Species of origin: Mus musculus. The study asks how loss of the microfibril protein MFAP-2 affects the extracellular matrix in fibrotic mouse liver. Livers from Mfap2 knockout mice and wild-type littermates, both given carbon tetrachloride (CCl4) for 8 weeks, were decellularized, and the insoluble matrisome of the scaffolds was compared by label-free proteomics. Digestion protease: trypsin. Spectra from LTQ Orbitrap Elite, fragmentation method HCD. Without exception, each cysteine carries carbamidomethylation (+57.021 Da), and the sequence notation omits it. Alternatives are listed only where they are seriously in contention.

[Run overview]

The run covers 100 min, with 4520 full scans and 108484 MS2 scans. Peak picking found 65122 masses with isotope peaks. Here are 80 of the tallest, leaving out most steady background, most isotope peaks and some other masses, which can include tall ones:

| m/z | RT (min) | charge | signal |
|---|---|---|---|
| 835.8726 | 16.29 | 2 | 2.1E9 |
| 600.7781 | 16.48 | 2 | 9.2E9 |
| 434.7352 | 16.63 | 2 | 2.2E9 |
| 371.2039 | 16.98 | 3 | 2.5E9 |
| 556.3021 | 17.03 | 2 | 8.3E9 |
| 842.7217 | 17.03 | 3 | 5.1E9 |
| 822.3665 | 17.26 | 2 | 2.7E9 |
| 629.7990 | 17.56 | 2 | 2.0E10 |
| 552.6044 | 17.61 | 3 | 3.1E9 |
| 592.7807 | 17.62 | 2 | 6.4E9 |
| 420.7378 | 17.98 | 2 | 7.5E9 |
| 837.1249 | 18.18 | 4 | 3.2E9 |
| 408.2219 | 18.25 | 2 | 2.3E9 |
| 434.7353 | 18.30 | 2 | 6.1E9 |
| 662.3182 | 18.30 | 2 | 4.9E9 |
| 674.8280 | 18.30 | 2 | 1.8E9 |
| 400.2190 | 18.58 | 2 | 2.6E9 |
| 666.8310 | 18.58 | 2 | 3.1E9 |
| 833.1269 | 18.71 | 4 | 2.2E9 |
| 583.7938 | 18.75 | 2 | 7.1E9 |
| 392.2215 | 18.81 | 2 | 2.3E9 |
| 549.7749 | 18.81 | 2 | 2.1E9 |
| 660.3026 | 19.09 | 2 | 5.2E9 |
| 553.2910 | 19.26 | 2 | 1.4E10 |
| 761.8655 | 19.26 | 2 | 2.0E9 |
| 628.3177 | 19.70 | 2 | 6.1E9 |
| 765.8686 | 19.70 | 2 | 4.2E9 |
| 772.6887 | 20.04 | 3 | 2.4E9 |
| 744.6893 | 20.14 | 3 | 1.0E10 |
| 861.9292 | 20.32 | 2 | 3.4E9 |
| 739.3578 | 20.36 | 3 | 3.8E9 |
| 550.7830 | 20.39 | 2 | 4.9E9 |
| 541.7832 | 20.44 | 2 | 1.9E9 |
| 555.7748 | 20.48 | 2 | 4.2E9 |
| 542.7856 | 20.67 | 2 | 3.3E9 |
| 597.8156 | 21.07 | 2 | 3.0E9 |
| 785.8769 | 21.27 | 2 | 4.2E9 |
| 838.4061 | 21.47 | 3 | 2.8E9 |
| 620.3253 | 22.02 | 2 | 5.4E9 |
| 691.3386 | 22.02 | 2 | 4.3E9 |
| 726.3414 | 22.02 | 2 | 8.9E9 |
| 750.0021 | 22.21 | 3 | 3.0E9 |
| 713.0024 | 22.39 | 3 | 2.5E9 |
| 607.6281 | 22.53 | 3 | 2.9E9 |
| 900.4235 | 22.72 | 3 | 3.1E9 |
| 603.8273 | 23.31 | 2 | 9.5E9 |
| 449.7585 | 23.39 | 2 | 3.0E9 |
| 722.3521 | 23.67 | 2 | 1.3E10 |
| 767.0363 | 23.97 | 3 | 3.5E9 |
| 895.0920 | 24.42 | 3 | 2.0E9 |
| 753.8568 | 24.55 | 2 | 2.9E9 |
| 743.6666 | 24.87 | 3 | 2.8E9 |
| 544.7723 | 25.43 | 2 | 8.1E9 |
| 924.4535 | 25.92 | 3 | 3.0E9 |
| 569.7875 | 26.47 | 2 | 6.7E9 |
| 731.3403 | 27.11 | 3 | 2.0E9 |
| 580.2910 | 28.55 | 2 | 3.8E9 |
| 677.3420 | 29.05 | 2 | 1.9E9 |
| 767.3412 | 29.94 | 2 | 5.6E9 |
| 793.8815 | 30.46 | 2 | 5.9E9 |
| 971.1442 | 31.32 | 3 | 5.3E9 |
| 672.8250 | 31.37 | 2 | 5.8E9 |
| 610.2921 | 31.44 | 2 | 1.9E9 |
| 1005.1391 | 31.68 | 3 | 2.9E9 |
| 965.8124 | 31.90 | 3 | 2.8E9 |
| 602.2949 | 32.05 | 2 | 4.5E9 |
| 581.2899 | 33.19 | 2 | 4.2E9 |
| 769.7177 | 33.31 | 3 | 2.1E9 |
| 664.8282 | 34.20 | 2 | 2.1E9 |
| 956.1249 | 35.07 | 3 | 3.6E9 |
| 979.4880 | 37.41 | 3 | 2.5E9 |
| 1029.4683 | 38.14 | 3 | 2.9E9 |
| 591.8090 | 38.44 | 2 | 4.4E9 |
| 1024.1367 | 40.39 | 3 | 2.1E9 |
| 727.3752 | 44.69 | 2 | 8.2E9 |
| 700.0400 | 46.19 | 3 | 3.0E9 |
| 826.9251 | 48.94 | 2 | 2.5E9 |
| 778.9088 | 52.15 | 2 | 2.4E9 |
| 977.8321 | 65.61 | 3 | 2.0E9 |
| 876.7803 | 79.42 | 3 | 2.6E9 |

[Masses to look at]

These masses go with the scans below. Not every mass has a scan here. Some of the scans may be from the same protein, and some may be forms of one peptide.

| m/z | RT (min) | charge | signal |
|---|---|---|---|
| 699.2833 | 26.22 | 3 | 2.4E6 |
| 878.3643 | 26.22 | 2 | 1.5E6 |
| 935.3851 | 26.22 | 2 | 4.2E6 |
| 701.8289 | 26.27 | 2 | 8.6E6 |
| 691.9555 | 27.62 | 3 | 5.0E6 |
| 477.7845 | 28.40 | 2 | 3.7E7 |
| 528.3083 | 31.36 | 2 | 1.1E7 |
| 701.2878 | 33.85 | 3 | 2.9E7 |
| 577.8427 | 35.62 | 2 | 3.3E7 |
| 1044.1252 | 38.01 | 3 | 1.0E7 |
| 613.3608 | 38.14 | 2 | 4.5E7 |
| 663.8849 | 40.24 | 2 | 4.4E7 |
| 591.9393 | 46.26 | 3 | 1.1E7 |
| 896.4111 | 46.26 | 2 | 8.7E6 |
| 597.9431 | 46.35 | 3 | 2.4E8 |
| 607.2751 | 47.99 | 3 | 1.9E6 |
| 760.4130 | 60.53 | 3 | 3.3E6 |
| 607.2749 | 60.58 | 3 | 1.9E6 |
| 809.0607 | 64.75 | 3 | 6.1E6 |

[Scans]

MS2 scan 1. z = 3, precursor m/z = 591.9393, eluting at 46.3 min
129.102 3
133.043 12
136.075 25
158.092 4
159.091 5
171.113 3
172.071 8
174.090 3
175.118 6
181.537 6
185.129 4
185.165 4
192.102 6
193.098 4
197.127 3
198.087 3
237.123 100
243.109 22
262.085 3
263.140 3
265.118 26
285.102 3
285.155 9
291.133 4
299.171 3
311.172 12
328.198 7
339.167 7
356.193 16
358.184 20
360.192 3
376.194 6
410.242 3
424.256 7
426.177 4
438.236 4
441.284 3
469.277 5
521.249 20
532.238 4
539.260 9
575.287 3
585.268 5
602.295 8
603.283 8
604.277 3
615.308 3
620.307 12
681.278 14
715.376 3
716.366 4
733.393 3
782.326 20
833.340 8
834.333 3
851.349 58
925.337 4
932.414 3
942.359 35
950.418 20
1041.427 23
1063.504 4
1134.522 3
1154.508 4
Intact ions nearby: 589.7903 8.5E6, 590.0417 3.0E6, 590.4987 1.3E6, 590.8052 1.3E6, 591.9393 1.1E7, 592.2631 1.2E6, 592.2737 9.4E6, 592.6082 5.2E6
Candidates, best first: unidentified

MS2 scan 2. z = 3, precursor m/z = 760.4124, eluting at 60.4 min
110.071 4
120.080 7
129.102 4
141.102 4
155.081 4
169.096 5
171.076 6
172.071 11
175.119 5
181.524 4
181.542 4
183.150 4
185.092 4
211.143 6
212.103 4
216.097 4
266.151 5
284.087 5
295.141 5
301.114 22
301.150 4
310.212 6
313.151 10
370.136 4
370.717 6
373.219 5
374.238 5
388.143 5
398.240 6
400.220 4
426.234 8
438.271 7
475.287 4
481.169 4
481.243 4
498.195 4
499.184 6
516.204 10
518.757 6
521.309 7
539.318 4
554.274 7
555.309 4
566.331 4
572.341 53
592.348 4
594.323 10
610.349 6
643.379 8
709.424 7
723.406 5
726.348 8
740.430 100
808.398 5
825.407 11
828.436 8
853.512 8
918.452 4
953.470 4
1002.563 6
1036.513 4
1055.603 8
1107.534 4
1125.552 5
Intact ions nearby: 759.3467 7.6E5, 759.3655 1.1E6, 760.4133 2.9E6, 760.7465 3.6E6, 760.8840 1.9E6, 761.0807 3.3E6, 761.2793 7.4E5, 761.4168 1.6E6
Candidates, best first:
  NGESQPLVQTAVTTIPAPTNLK, near certain, 99%
Marked peaks:
- y7, 740.430
- y5, 572.341
- b3, 301.114
- b8, 825.407
- b2, 172.071
- internal-PAPTNL, 594.323
- b5, 516.204
- internal-SQP, 313.151
- internal-SQPL, 426.234
- y10, 1055.603
- y8, 853.512
- y6, 643.379
- b7, 726.348
- internal-QPLV, 438.271
- b5-NH3, 499.184
- internal-PL, 211.143
- internal-PLV, 310.212
- y7²⁺, 370.717
- y3, 374.238
- internal-PA, 169.096
- b4, 388.143
- y7-NH3, 723.406
- b11, 1125.552
- internal-PAP, 266.151
- internal-SQP-H2O, 295.141
- b3-NH3, 284.087
- internal-VQTA, 400.220
- b5-H2O, 498.195
- internal-PL-CO, 183.150
- internal-PLVQT, 539.318
- y5-NH3, 555.309
- y1-H2O, 129.102
- internal-PAPTN, 481.243
- b9, 953.470
- y4, 475.287
- internal-SQ, 216.097
- internal-QTA, 301.150
- b11-H2O, 1107.534
- internal-PA-CO, 141.102
- b4-H2O, 370.136
- b10-H2O, 1036.513

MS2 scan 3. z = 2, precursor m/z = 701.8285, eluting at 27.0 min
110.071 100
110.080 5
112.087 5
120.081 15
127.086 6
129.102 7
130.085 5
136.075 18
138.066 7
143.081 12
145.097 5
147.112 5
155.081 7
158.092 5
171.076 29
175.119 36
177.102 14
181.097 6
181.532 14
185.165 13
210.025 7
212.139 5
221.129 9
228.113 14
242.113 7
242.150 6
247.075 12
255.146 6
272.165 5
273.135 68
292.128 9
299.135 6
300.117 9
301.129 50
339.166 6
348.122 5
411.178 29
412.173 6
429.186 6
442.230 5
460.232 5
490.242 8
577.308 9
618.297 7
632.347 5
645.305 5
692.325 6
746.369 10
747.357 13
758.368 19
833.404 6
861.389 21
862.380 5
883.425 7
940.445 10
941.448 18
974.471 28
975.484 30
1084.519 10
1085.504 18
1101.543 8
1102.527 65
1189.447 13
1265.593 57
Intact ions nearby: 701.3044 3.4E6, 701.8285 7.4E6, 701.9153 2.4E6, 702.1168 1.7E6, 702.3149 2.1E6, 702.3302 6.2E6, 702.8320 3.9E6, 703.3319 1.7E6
Candidates, best first:
  HYQIN(deam)QQWER, likely, 80%
  HYQINQ(deam)QWER, long shot, 15%
Positional isomers that this scan does not fully resolve.
Marked peaks, taking the likeliest candidate:
- imm H, 110.071
- a2, 273.135
- y8, 1102.527
- y9, 1265.593
- b2, 301.129
- y1, 175.119
- b3-H2O, 411.178
- y7, 974.471
- y6, 861.389
- imm Y, 136.075
- y8-NH3, 1085.504
- y8-H2O, 1084.519
- internal-YQ, 292.128
- y3, 490.242
- y4, 618.297
- b3, 429.186
- internal-QI, 242.150
- y1-NH3, 158.092
- imm R-NH3, 112.087

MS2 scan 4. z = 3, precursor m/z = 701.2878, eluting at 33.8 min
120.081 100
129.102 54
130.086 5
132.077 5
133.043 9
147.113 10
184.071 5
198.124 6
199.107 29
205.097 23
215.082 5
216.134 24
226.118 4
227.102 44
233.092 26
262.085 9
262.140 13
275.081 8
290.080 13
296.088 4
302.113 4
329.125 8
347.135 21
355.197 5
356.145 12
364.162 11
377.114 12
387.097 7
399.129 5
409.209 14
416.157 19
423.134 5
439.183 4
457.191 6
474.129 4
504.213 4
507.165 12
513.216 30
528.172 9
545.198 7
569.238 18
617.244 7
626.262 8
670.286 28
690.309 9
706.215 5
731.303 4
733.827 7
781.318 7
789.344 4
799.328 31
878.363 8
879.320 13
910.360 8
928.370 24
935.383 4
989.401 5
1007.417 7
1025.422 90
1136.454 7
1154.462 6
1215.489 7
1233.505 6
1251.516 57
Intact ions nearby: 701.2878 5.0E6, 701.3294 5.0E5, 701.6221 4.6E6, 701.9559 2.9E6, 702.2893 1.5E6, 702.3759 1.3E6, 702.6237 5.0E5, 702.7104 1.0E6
Candidates, best first:
  (fo)-GFNCESKPEPEETCFDK, very likely, 85%
Marked peaks:
- imm F, 120.081
- y8, 1025.422
- y10, 1251.516
- y1-H2O, 129.102
- internal-PE, 227.102
- y6, 799.328
- y8²⁺, 513.216
- internal-PE-CO, 199.107
- y5, 670.286
- b2, 233.092
- internal-SK, 216.134
- y7, 928.370
- a2, 205.097
- b3, 347.135
- y4, 569.238
- y3, 409.209
- internal-CE, 290.080
- y2, 262.140
- internal-EPE, 356.145
- b4, 507.165
- internal-CES, 377.114
- y1, 147.113
- internal-TC, 262.085
- y11²⁺, 690.309
- imm C(cam), 133.043
- internal-NC, 275.081
- y7-H2O, 910.360
- b3-H2O, 329.125
- y14²⁺, 878.363
- y10²⁺, 626.262
- y9-H2O, 1136.454
- y8-H2O, 1007.417
- y6-H2O, 781.318
- y12²⁺, 733.827
- internal-SK-H2O, 198.124
- y10-H2O, 1233.505
- y9, 1154.462
- internal-PEET, 457.191
- b2-H2O, 215.082
- b6-NH3, 706.215
- internal-CFD, 423.134
- internal-KPE, 355.197
- y1-NH3, 130.086
- y13-H2O²⁺, 789.344
- y8-H2O²⁺, 504.213
- y15²⁺, 935.383

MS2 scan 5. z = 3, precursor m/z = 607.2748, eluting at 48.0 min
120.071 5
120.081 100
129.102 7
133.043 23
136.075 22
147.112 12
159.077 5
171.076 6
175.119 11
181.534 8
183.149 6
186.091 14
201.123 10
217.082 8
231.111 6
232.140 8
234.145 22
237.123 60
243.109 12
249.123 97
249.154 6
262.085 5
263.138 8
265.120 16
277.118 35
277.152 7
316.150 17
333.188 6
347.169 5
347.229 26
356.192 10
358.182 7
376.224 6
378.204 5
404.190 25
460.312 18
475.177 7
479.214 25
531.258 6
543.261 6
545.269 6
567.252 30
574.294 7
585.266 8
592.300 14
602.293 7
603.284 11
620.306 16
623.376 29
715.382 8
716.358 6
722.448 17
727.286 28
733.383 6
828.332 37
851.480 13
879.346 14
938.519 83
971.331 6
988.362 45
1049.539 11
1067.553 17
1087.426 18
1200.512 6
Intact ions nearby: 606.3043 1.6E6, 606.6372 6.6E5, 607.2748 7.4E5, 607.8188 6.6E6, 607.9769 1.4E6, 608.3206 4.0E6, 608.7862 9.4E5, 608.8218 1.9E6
Candidates, best first:
  TYLGNALVCTCYGGS(fo)R, very likely, 85%
Marked peaks:
- a2, 237.123
- y8, 988.362
- y7, 828.332
- y5, 567.252
- y6, 727.286
- y4, 404.190
- imm C(cam), 133.043
- imm Y, 136.075
- y9, 1087.426
- b6, 620.306
- b2, 265.120
- internal-GNA, 243.109
- b6-NH3, 603.284
- y1, 175.119
- internal-LGNA, 356.192
- b7-H2O, 715.382
- b6-H2O, 602.293
- y8-NH3, 971.331
- b7-NH3, 716.358
- b7, 733.383
- b5-H2O, 531.258
- y10, 1200.512
- y3, 347.169
- b3, 378.204

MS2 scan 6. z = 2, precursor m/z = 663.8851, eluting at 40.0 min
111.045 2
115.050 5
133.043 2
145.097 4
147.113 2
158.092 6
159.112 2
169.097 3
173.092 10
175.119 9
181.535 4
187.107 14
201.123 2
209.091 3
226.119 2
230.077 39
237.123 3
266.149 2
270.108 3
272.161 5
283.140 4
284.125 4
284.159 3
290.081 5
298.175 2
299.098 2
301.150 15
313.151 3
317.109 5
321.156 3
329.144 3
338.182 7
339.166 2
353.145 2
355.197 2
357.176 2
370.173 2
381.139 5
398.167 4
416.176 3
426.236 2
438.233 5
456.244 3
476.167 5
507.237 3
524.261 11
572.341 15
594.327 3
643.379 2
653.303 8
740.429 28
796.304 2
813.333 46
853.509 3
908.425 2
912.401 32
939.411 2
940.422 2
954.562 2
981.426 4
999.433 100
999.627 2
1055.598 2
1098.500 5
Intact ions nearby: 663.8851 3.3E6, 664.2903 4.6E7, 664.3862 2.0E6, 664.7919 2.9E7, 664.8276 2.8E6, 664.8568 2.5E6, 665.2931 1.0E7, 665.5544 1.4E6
Relative to scan 2, the neutral mass is about 952.46 Da lighter. Recurring here: that scan's y5, y6, y7 and y8. Moved by the same mass: that scan's b11 to 173.092 (b2 here).
Candidates, best first:
  TAVTTIPAPTNLK, near certain, 99%
Marked peaks:
- y7, 740.429
- y5, 572.341
- b2, 173.092
- b3, 272.161
- a2, 145.097
- b5-H2O, 456.244
- y8, 853.509
- b4-H2O, 355.197
- y6, 643.379
- y1, 147.113
- y9, 954.562

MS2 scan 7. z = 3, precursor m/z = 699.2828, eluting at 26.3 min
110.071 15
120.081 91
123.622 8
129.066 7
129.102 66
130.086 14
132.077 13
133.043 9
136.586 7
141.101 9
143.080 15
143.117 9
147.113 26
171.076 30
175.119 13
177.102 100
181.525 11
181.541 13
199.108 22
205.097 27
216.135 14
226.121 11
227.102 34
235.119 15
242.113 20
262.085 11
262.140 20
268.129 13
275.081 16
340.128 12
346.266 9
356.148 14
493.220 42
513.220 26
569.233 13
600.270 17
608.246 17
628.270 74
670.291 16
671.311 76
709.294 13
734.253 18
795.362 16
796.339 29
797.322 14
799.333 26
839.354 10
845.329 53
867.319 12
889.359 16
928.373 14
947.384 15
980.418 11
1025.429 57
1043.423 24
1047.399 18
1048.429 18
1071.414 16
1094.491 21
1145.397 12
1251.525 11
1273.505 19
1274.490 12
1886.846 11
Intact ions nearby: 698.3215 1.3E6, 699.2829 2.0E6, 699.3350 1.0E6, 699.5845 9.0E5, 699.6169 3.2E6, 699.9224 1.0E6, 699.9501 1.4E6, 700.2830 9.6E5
Compared with scan 4, the neutral mass is about 6.02 Da lighter. Shared peaks include scan 4's y2, y4, y5, y6, y7, y8, y8²⁺ and y10.
Candidates, best first:
  GFNCESKPEPEETCFDK with a sodium ion in place of a proton (+21.982 Da) (unlocalised), very likely, 90%
Marked peaks:
- a2, 177.102
- imm F, 120.081
- y1-H2O, 129.102
- y8, 1025.429
- b7, 845.329
- b2, 205.097
- y6, 799.333
- y1, 147.113
- y8²⁺, 513.220
- a9, 1043.423
- y2, 262.140
- precursor²⁺, 1048.429
- y5, 670.291
- b9, 1071.414
- y14²⁺, 889.359
- y1-NH3, 130.086
- y7, 928.373
- internal-EPE, 356.148
- y4, 569.233
- y10, 1251.525
- imm C(cam), 133.043

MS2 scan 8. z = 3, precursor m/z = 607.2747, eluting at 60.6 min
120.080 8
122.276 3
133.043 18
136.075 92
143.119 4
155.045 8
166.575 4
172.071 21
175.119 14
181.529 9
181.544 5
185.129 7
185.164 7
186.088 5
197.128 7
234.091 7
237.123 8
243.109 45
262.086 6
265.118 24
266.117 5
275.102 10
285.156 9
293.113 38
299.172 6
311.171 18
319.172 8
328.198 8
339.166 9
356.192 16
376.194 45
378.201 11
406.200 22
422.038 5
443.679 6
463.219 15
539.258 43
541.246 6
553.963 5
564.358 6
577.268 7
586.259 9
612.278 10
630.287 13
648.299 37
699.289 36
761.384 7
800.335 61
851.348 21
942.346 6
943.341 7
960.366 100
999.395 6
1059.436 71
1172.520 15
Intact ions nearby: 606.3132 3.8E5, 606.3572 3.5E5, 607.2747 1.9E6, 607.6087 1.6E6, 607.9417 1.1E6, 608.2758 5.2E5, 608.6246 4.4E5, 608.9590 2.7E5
Candidates, best first:
  (fo)-TYLGNALVCTCYGGSR, very likely, 85%
Marked peaks:
- y8, 960.366
- imm Y, 136.075
- y9, 1059.436
- y7, 800.335
- internal-GNA, 243.109
- y4, 376.194
- y5, 539.258
- b2, 293.113
- b6, 648.299
- y6, 699.289
- a2, 265.118
- b3, 406.200
- internal-GN, 172.071
- imm C(cam), 133.043
- internal-LGNA, 356.192
- b4, 463.219
- y10, 1172.520
- y1, 175.119
- b6-H2O, 630.287
- a3, 378.201
- b2-H2O, 275.102
- internal-LGN, 285.156
- y3, 319.172
- y8-NH3, 943.341
- internal-AL, 185.129
- b7, 761.384
- internal-CT-CO, 234.091
- internal-NAL, 299.172
- internal-CT, 262.086
- internal-NA, 186.088

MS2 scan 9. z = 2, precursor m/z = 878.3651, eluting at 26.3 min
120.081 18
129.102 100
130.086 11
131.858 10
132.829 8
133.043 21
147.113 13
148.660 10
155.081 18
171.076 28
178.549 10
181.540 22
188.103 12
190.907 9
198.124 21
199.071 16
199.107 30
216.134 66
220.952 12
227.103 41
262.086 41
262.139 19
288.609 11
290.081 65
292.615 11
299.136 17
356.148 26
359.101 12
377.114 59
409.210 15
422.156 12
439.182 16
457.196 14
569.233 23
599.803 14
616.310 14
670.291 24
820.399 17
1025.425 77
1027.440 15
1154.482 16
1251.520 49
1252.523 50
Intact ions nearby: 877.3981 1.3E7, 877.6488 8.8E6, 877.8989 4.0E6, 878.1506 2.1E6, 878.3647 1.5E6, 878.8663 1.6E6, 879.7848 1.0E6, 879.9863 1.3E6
Against scan 7, this peptide measures about 340.11 Da lighter. The two peak together, so the shorter may have broken off the longer in the ion source. Shared peaks include scan 7's y1, y2, y4, y5, y8 and y10.
Candidates, best first:
  CESKPEPEETCFDK, near certain, 99%
Marked peaks:
- y1-H2O, 129.102
- y8, 1025.425
- internal-SK, 216.134
- b2, 290.081
- b3, 377.114
- y10 13C, 1252.523
- y10, 1251.520
- a2, 262.086
- internal-PE, 227.103
- internal-PE-CO, 199.107
- internal-EPE, 356.148
- y5, 670.291
- y4, 569.233
- internal-SK-H2O, 198.124
- a1, 133.043
- y2, 262.139
- imm F, 120.081
- y9, 1154.482
- y3, 409.210
- internal-PEET, 457.196
- y1, 147.113
- b3-H2O, 359.101
- y1-NH3, 130.086

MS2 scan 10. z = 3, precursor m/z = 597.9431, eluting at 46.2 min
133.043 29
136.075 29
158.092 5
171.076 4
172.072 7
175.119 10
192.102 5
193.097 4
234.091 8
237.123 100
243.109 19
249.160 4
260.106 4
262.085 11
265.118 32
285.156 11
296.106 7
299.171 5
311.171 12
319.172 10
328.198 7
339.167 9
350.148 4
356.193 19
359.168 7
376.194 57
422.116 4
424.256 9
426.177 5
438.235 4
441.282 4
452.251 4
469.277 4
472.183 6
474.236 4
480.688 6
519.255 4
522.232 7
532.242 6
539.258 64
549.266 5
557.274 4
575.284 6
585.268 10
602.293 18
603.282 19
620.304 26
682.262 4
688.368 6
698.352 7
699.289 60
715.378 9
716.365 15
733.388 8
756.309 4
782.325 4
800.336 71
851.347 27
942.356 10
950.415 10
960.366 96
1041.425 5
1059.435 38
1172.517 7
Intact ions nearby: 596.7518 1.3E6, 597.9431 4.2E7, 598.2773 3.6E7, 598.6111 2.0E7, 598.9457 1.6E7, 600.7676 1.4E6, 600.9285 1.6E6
Against scan 8, the neutral mass is about 27.99 Da lighter. Shared peaks include scan 8's y3, y4, y5, y6, y7, y8, y9 and y10. Moved by the same mass: that scan's b2 to 265.118, b6 to 620.304, b7 to 733.388.
Candidates, best first:
  TYLGNALVCTCYGGSR, near certain, 99%
Marked peaks:
- a2, 237.123
- y8, 960.366
- y7, 800.336
- y5, 539.258
- y6, 699.289
- y4, 376.194
- y9, 1059.435
- b2, 265.118
- imm Y, 136.075
- imm C(cam), 133.043
- b6, 620.304
- internal-GNA, 243.109
- internal-LGNA, 356.193
- b6-NH3, 603.282
- b6-H2O, 602.293
- b7-NH3, 716.365
- internal-CT, 262.085
- internal-LGN, 285.156
- y1, 175.119
- y8-H2O, 942.356
- y3, 319.172
- b7-H2O, 715.378
- b7, 733.388
- internal-CT-CO, 234.091
- internal-GN, 172.072
- y5-NH3, 522.232
- y4-NH3, 359.168
- y10, 1172.517
- b5-NH3, 532.242
- y8²⁺, 480.688
- y1-NH3, 158.092
- internal-NAL, 299.171
- b5, 549.266
- y9-H2O, 1041.425
- internal-CTC, 422.116
- y7-H2O, 782.325
- internal-VC, 260.106
- y6-NH3, 682.262
- internal-LVCT, 474.236
- y6²⁺, 350.148

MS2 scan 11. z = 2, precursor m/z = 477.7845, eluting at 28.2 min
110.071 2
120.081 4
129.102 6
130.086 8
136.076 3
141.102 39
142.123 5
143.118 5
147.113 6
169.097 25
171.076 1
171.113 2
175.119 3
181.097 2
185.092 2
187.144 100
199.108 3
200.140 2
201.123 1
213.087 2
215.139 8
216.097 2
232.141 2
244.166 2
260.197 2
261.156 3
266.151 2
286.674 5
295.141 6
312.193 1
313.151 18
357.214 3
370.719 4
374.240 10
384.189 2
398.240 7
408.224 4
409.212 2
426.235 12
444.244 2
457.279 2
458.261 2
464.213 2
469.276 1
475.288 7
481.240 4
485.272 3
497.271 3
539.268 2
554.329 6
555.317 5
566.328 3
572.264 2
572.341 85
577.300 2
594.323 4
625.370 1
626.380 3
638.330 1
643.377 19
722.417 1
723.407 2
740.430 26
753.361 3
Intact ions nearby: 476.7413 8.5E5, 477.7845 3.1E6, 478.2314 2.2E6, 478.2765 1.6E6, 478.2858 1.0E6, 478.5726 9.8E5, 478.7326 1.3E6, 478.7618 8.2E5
Compared with scan 6, this peptide measures about 372.20 Da lighter. Shared peaks include scan 6's y1, y5, y6 and y7.
Candidates, best first:
  TIPAPTNLK, near certain, 99%
Marked peaks:
- a2, 187.144
- y5, 572.341
- internal-PA-CO, 141.102
- y7, 740.430
- internal-PA, 169.097
- y6, 643.377
- internal-PTN, 313.151
- internal-PTNL, 426.235
- y3, 374.240
- b2, 215.139
- y1-NH3, 130.086
- y4, 475.288
- internal-PTN-H2O, 295.141
- y5-H2O, 554.329
- y1, 147.113
- y1-H2O, 129.102
- y5-NH3, 555.317
- y5²⁺, 286.674
- y7²⁺, 370.719
- internal-PAPTN, 481.240
- internal-PAPTNL, 594.323
- internal-PT, 199.108
- y3-NH3, 357.214
- internal-APTN, 384.189
- y2, 260.197
- internal-PT-H2O, 181.097
- internal-PT-CO, 171.113
- y4-NH3, 458.261
- y7-NH3, 723.407
- y4-H2O, 457.279
- internal-TN, 216.097
- internal-PAP, 266.151
- b3, 312.193
- y7-H2O, 722.417
- precursor-NH3²⁺, 469.276
- y6-H2O, 625.370

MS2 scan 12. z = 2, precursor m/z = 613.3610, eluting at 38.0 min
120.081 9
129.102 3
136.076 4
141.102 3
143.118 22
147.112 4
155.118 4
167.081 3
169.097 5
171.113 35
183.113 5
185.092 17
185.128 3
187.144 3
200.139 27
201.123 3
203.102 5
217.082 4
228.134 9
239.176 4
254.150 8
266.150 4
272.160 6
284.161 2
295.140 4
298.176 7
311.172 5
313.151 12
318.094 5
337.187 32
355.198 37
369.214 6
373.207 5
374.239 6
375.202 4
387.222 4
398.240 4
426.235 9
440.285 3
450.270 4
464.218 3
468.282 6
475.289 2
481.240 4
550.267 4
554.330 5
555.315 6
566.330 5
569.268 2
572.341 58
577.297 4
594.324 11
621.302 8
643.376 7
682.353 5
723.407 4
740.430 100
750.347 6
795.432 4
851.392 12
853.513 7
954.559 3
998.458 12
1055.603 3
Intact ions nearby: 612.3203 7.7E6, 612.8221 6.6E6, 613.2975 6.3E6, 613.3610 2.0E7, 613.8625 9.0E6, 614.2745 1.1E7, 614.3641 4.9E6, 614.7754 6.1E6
Compared with scan 6, this peptide measures about 101.05 Da lighter. The peaks in common include that scan's y1, y5, y6, y7, y8 and y9. Shifted by that mass: that scan's b3 to 171.113 (b2 here).
Candidates, best first:
  AVTTIPAPTNLK, near certain, 99%
Marked peaks:
- y7, 740.430
- y5, 572.341
- b4-H2O, 355.198
- b2, 171.113
- internal-NL-CO, 200.139
- a2, 143.118
- internal-TT-H2O, 185.092
- internal-PTN, 313.151
- internal-PAPTNL, 594.324
- internal-NL, 228.134
- internal-PTNL, 426.235
- b3-H2O, 254.150
- y6, 643.376
- y8, 853.513
- y3, 374.239
- b3, 272.160
- b5-H2O, 468.282
- y5-NH3, 555.315
- internal-PA, 169.097
- internal-VT-H2O, 183.113
- b4, 373.207
- internal-TT, 203.102
- y5-H2O, 554.330
- internal-PTN-H2O, 295.140
- internal-PAP, 266.150
- internal-PAPTN, 481.240
- y7-NH3, 723.407
- y1, 147.112
- internal-VT, 201.123
- internal-PA-CO, 141.102
- y1-H2O, 129.102
- y9, 954.559
- y10, 1055.603
- y4, 475.289

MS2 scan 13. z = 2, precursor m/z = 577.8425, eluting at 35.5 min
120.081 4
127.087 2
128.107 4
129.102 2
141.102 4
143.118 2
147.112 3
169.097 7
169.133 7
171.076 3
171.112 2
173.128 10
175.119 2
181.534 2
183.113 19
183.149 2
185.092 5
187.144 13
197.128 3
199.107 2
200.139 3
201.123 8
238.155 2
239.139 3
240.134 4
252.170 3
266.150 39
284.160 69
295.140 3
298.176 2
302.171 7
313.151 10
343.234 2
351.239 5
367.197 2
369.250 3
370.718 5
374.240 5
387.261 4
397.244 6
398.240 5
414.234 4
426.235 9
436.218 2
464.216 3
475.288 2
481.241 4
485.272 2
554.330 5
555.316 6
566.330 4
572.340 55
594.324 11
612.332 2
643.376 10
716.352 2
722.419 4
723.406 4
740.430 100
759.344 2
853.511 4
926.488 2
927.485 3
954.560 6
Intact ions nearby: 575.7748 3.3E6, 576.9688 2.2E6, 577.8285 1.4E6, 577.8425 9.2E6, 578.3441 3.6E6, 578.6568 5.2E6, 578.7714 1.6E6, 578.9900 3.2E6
Against scan 12, the neutral mass is about 71.04 Da lighter. The peaks in common include that scan's y1, y3, y4, y5, y6, y7, y8 and y9. Shifted by that mass: scan 12's b3 to 201.123 (b2 here), b4 to 302.171 (b3 here).
Candidates, best first:
  VTTIPAPTNLK, near certain, 99%
Marked peaks:
- y7, 740.430
- b3-H2O, 284.160
- y5, 572.340
- internal-PAP, 266.150
- b2-H2O, 183.113
- internal-PAPTNL, 594.324
- y6, 643.376
- internal-PTN, 313.151
- a2, 173.128
- internal-PTNL, 426.235
- b2, 201.123
- b3, 302.171
- internal-PA, 169.097
- b4-H2O, 397.244
- y9, 954.560
- y5-NH3, 555.316
- y3, 374.240
- y7²⁺, 370.718
- y5-H2O, 554.330
- y8, 853.511
- y7-H2O, 722.419
- internal-PA-CO, 141.102
- y7-NH3, 723.406
- internal-PAPTN, 481.241
- internal-PTN-H2O, 295.140
- y1, 147.112
- y4, 475.288
- internal-PT-CO, 171.112
- y1-H2O, 129.102
- internal-PAPT, 367.197
- internal-PT, 199.107

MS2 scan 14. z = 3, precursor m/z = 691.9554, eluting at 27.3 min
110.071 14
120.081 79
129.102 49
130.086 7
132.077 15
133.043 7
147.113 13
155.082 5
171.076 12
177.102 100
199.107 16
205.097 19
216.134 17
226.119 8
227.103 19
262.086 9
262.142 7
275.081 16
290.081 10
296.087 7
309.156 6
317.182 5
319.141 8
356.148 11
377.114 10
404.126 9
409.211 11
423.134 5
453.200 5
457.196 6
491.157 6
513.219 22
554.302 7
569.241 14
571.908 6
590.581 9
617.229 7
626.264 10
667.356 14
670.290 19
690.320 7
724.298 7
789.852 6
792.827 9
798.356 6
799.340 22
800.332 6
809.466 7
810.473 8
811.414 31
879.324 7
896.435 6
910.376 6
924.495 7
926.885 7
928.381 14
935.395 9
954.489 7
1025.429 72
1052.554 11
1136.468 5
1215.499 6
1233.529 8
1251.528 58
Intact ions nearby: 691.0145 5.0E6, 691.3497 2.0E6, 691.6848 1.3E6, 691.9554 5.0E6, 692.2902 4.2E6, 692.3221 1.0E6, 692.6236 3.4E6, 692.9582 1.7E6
Compared with scan 7, the neutral mass is about 21.98 Da lighter. Recurring here: scan 7's y2, y4, y5, y6, y7, y8, y8²⁺ and y10.
Candidates, best first:
  GFNCESKPEPEETCFDK, near certain, 99%
Marked peaks:
- a2, 177.102
- imm F, 120.081
- y8, 1025.429
- y10, 1251.528
- y1-H2O, 129.102
- y6, 799.340
- y8²⁺, 513.219
- b2, 205.097
- internal-PE, 227.103
- y5, 670.290
- internal-SK, 216.134
- internal-PE-CO, 199.107
- internal-NC, 275.081
- y4, 569.241
- y7, 928.381
- y1, 147.113
- y3, 409.211
- internal-EPE, 356.148
- y10²⁺, 626.264
- internal-CE, 290.081
- internal-CES, 377.114
- internal-NCE, 404.126
- y15²⁺, 935.395
- internal-TC, 262.086
- y10-H2O, 1233.529
- b3, 319.141
- y15-NH3²⁺, 926.885
- internal-PEETC, 617.229
- y1-NH3, 130.086
- y11²⁺, 690.320
- y2, 262.142
- imm C(cam), 133.043
- y13-NH3²⁺, 789.852
- internal-NCES, 491.157
- y13²⁺, 798.356
- internal-PEET, 457.196
- y7-H2O, 910.376
- internal-CFD, 423.134
- y9-H2O, 1136.468
- internal-PEPE, 453.200

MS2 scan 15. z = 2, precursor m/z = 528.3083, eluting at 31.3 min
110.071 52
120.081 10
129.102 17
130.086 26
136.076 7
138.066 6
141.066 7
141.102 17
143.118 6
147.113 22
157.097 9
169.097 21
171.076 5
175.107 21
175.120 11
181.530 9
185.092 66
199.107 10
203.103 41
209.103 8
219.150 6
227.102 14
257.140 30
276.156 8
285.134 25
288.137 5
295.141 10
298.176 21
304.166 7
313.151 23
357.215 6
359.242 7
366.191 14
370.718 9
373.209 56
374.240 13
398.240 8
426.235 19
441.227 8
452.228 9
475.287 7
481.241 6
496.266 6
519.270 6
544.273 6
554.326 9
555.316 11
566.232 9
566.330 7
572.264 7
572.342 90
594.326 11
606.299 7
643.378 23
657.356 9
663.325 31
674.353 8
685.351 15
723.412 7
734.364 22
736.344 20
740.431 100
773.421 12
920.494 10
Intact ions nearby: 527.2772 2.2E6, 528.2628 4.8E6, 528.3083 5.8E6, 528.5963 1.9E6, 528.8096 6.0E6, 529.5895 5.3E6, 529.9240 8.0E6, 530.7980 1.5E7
Against scan 13, this peptide measures about 99.07 Da lighter. Shared peaks include that scan's y1, y3, y4, y5, y6, y7 and y7²⁺. Moved by the same mass: that scan's b3 to 203.103 (b2 here).
Candidates, best first:
  TTIPAPTNLK, near certain, 99%
Marked peaks:
- y7, 740.431
- y5, 572.342
- b2-H2O, 185.092
- b2, 203.103
- y1-NH3, 130.086
- internal-PTN, 313.151
- y6, 643.378
- y1, 147.113
- internal-PA, 169.097
- b3-H2O, 298.176
- a2, 175.107
- internal-PTNL, 426.235
- y1-H2O, 129.102
- internal-PA-CO, 141.102
- y3, 374.240
- y5-NH3, 555.316
- internal-PAPTNL, 594.326
- internal-PT, 199.107
- internal-PTN-H2O, 295.141
- y5-H2O, 554.326
- y7²⁺, 370.718
- y4, 475.287
- internal-PAPTN, 481.241
- y3-NH3, 357.215

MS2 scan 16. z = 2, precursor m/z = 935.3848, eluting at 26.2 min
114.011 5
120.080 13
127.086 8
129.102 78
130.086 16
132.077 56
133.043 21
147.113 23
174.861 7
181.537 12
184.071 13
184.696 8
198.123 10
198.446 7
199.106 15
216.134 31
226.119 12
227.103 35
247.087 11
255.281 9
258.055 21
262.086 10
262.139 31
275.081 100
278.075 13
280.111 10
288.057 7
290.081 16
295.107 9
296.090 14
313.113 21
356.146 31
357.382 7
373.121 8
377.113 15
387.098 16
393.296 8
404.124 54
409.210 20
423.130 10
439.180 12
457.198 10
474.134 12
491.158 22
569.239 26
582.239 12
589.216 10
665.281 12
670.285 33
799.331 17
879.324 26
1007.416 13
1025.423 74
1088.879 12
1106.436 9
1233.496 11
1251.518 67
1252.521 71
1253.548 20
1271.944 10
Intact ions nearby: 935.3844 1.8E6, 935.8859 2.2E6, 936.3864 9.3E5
Relative to scan 9, this peptide measures about 114.04 Da heavier. The two peak together, so the shorter may have broken off the longer in the ion source. Recurring here: scan 9's y1, y2, y3, y4, y5, y8 and y10. Shifted by that mass: scan 9's b2 to 404.124 (b3 here), b3 to 491.158 (b4 here).
Candidates, best first:
  NCESKPEPEETCFDK, near certain, 99%
Marked peaks:
- b2, 275.081
- y1-H2O, 129.102
- y8, 1025.423
- y10 13C, 1252.521
- y10, 1251.518
- b3, 404.124
- internal-PE, 227.103
- y5, 670.285
- internal-SK, 216.134
- internal-EPE, 356.146
- y2, 262.139
- y4, 569.239
- y1, 147.113
- b4, 491.158
- imm C(cam), 133.043
- b2-NH3, 258.055
- y3, 409.210
- y6, 799.331
- b3-NH3, 387.098
- internal-CE, 290.081
- y1-NH3, 130.086
- internal-CES, 377.113
- internal-PE-CO, 199.106
- y8-H2O, 1007.416
- imm F, 120.080
- internal-PEPEE, 582.239
- a2, 247.087
- internal-TC, 262.086
- internal-CFD, 423.130
- internal-SK-H2O, 198.123

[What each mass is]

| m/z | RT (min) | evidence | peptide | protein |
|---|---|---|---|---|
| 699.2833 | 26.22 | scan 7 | GFNCESKPEPEETCFDK plus a sodium ion in place of a proton (+21.982 Da), site not determined | Fn1 |
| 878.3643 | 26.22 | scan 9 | CESKPEPEETCFDK | Fn1 |
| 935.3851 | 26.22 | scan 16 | NCESKPEPEETCFDK | Fn1 |
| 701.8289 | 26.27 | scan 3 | HYQIN(deam)QQWER (site uncertain) | Fn1 |
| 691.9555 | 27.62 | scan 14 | GFNCESKPEPEETCFDK | Fn1 |
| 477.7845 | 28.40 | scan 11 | TIPAPTNLK | a variant or close relative of Fn1 |
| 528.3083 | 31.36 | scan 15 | TTIPAPTNLK | a variant or close relative of Fn1 |
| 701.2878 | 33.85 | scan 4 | (fo)-GFNCESKPEPEETCFDK | Fn1 |
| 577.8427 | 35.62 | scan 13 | VTTIPAPTNLK | a variant or close relative of Fn1 |
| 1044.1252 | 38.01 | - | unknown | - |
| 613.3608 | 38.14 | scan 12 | AVTTIPAPTNLK | a variant or close relative of Fn1 |
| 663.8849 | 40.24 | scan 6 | TAVTTIPAPTNLK | a variant or close relative of Fn1 |
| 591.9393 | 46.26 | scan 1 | unknown | - |
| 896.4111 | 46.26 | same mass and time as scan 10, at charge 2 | TYLGNALVCTCYGGSR | Fn1 |
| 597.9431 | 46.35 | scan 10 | TYLGNALVCTCYGGSR | Fn1 |
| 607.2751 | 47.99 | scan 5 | TYLGNALVCTCYGGS(fo)R | Fn1 |
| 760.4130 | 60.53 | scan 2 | NGESQPLVQTAVTTIPAPTNLK | a variant or close relative of Fn1 |
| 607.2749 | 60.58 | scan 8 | (fo)-TYLGNALVCTCYGGSR | Fn1 |
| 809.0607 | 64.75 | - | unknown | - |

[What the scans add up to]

- Scans 2, 3, 4, 5, 6, 7, 8, 9, 10, 11, 12, 13, 14, 15 and 16: 11 peptides of Fibronectin (Fn1, P11276) or of its close relatives.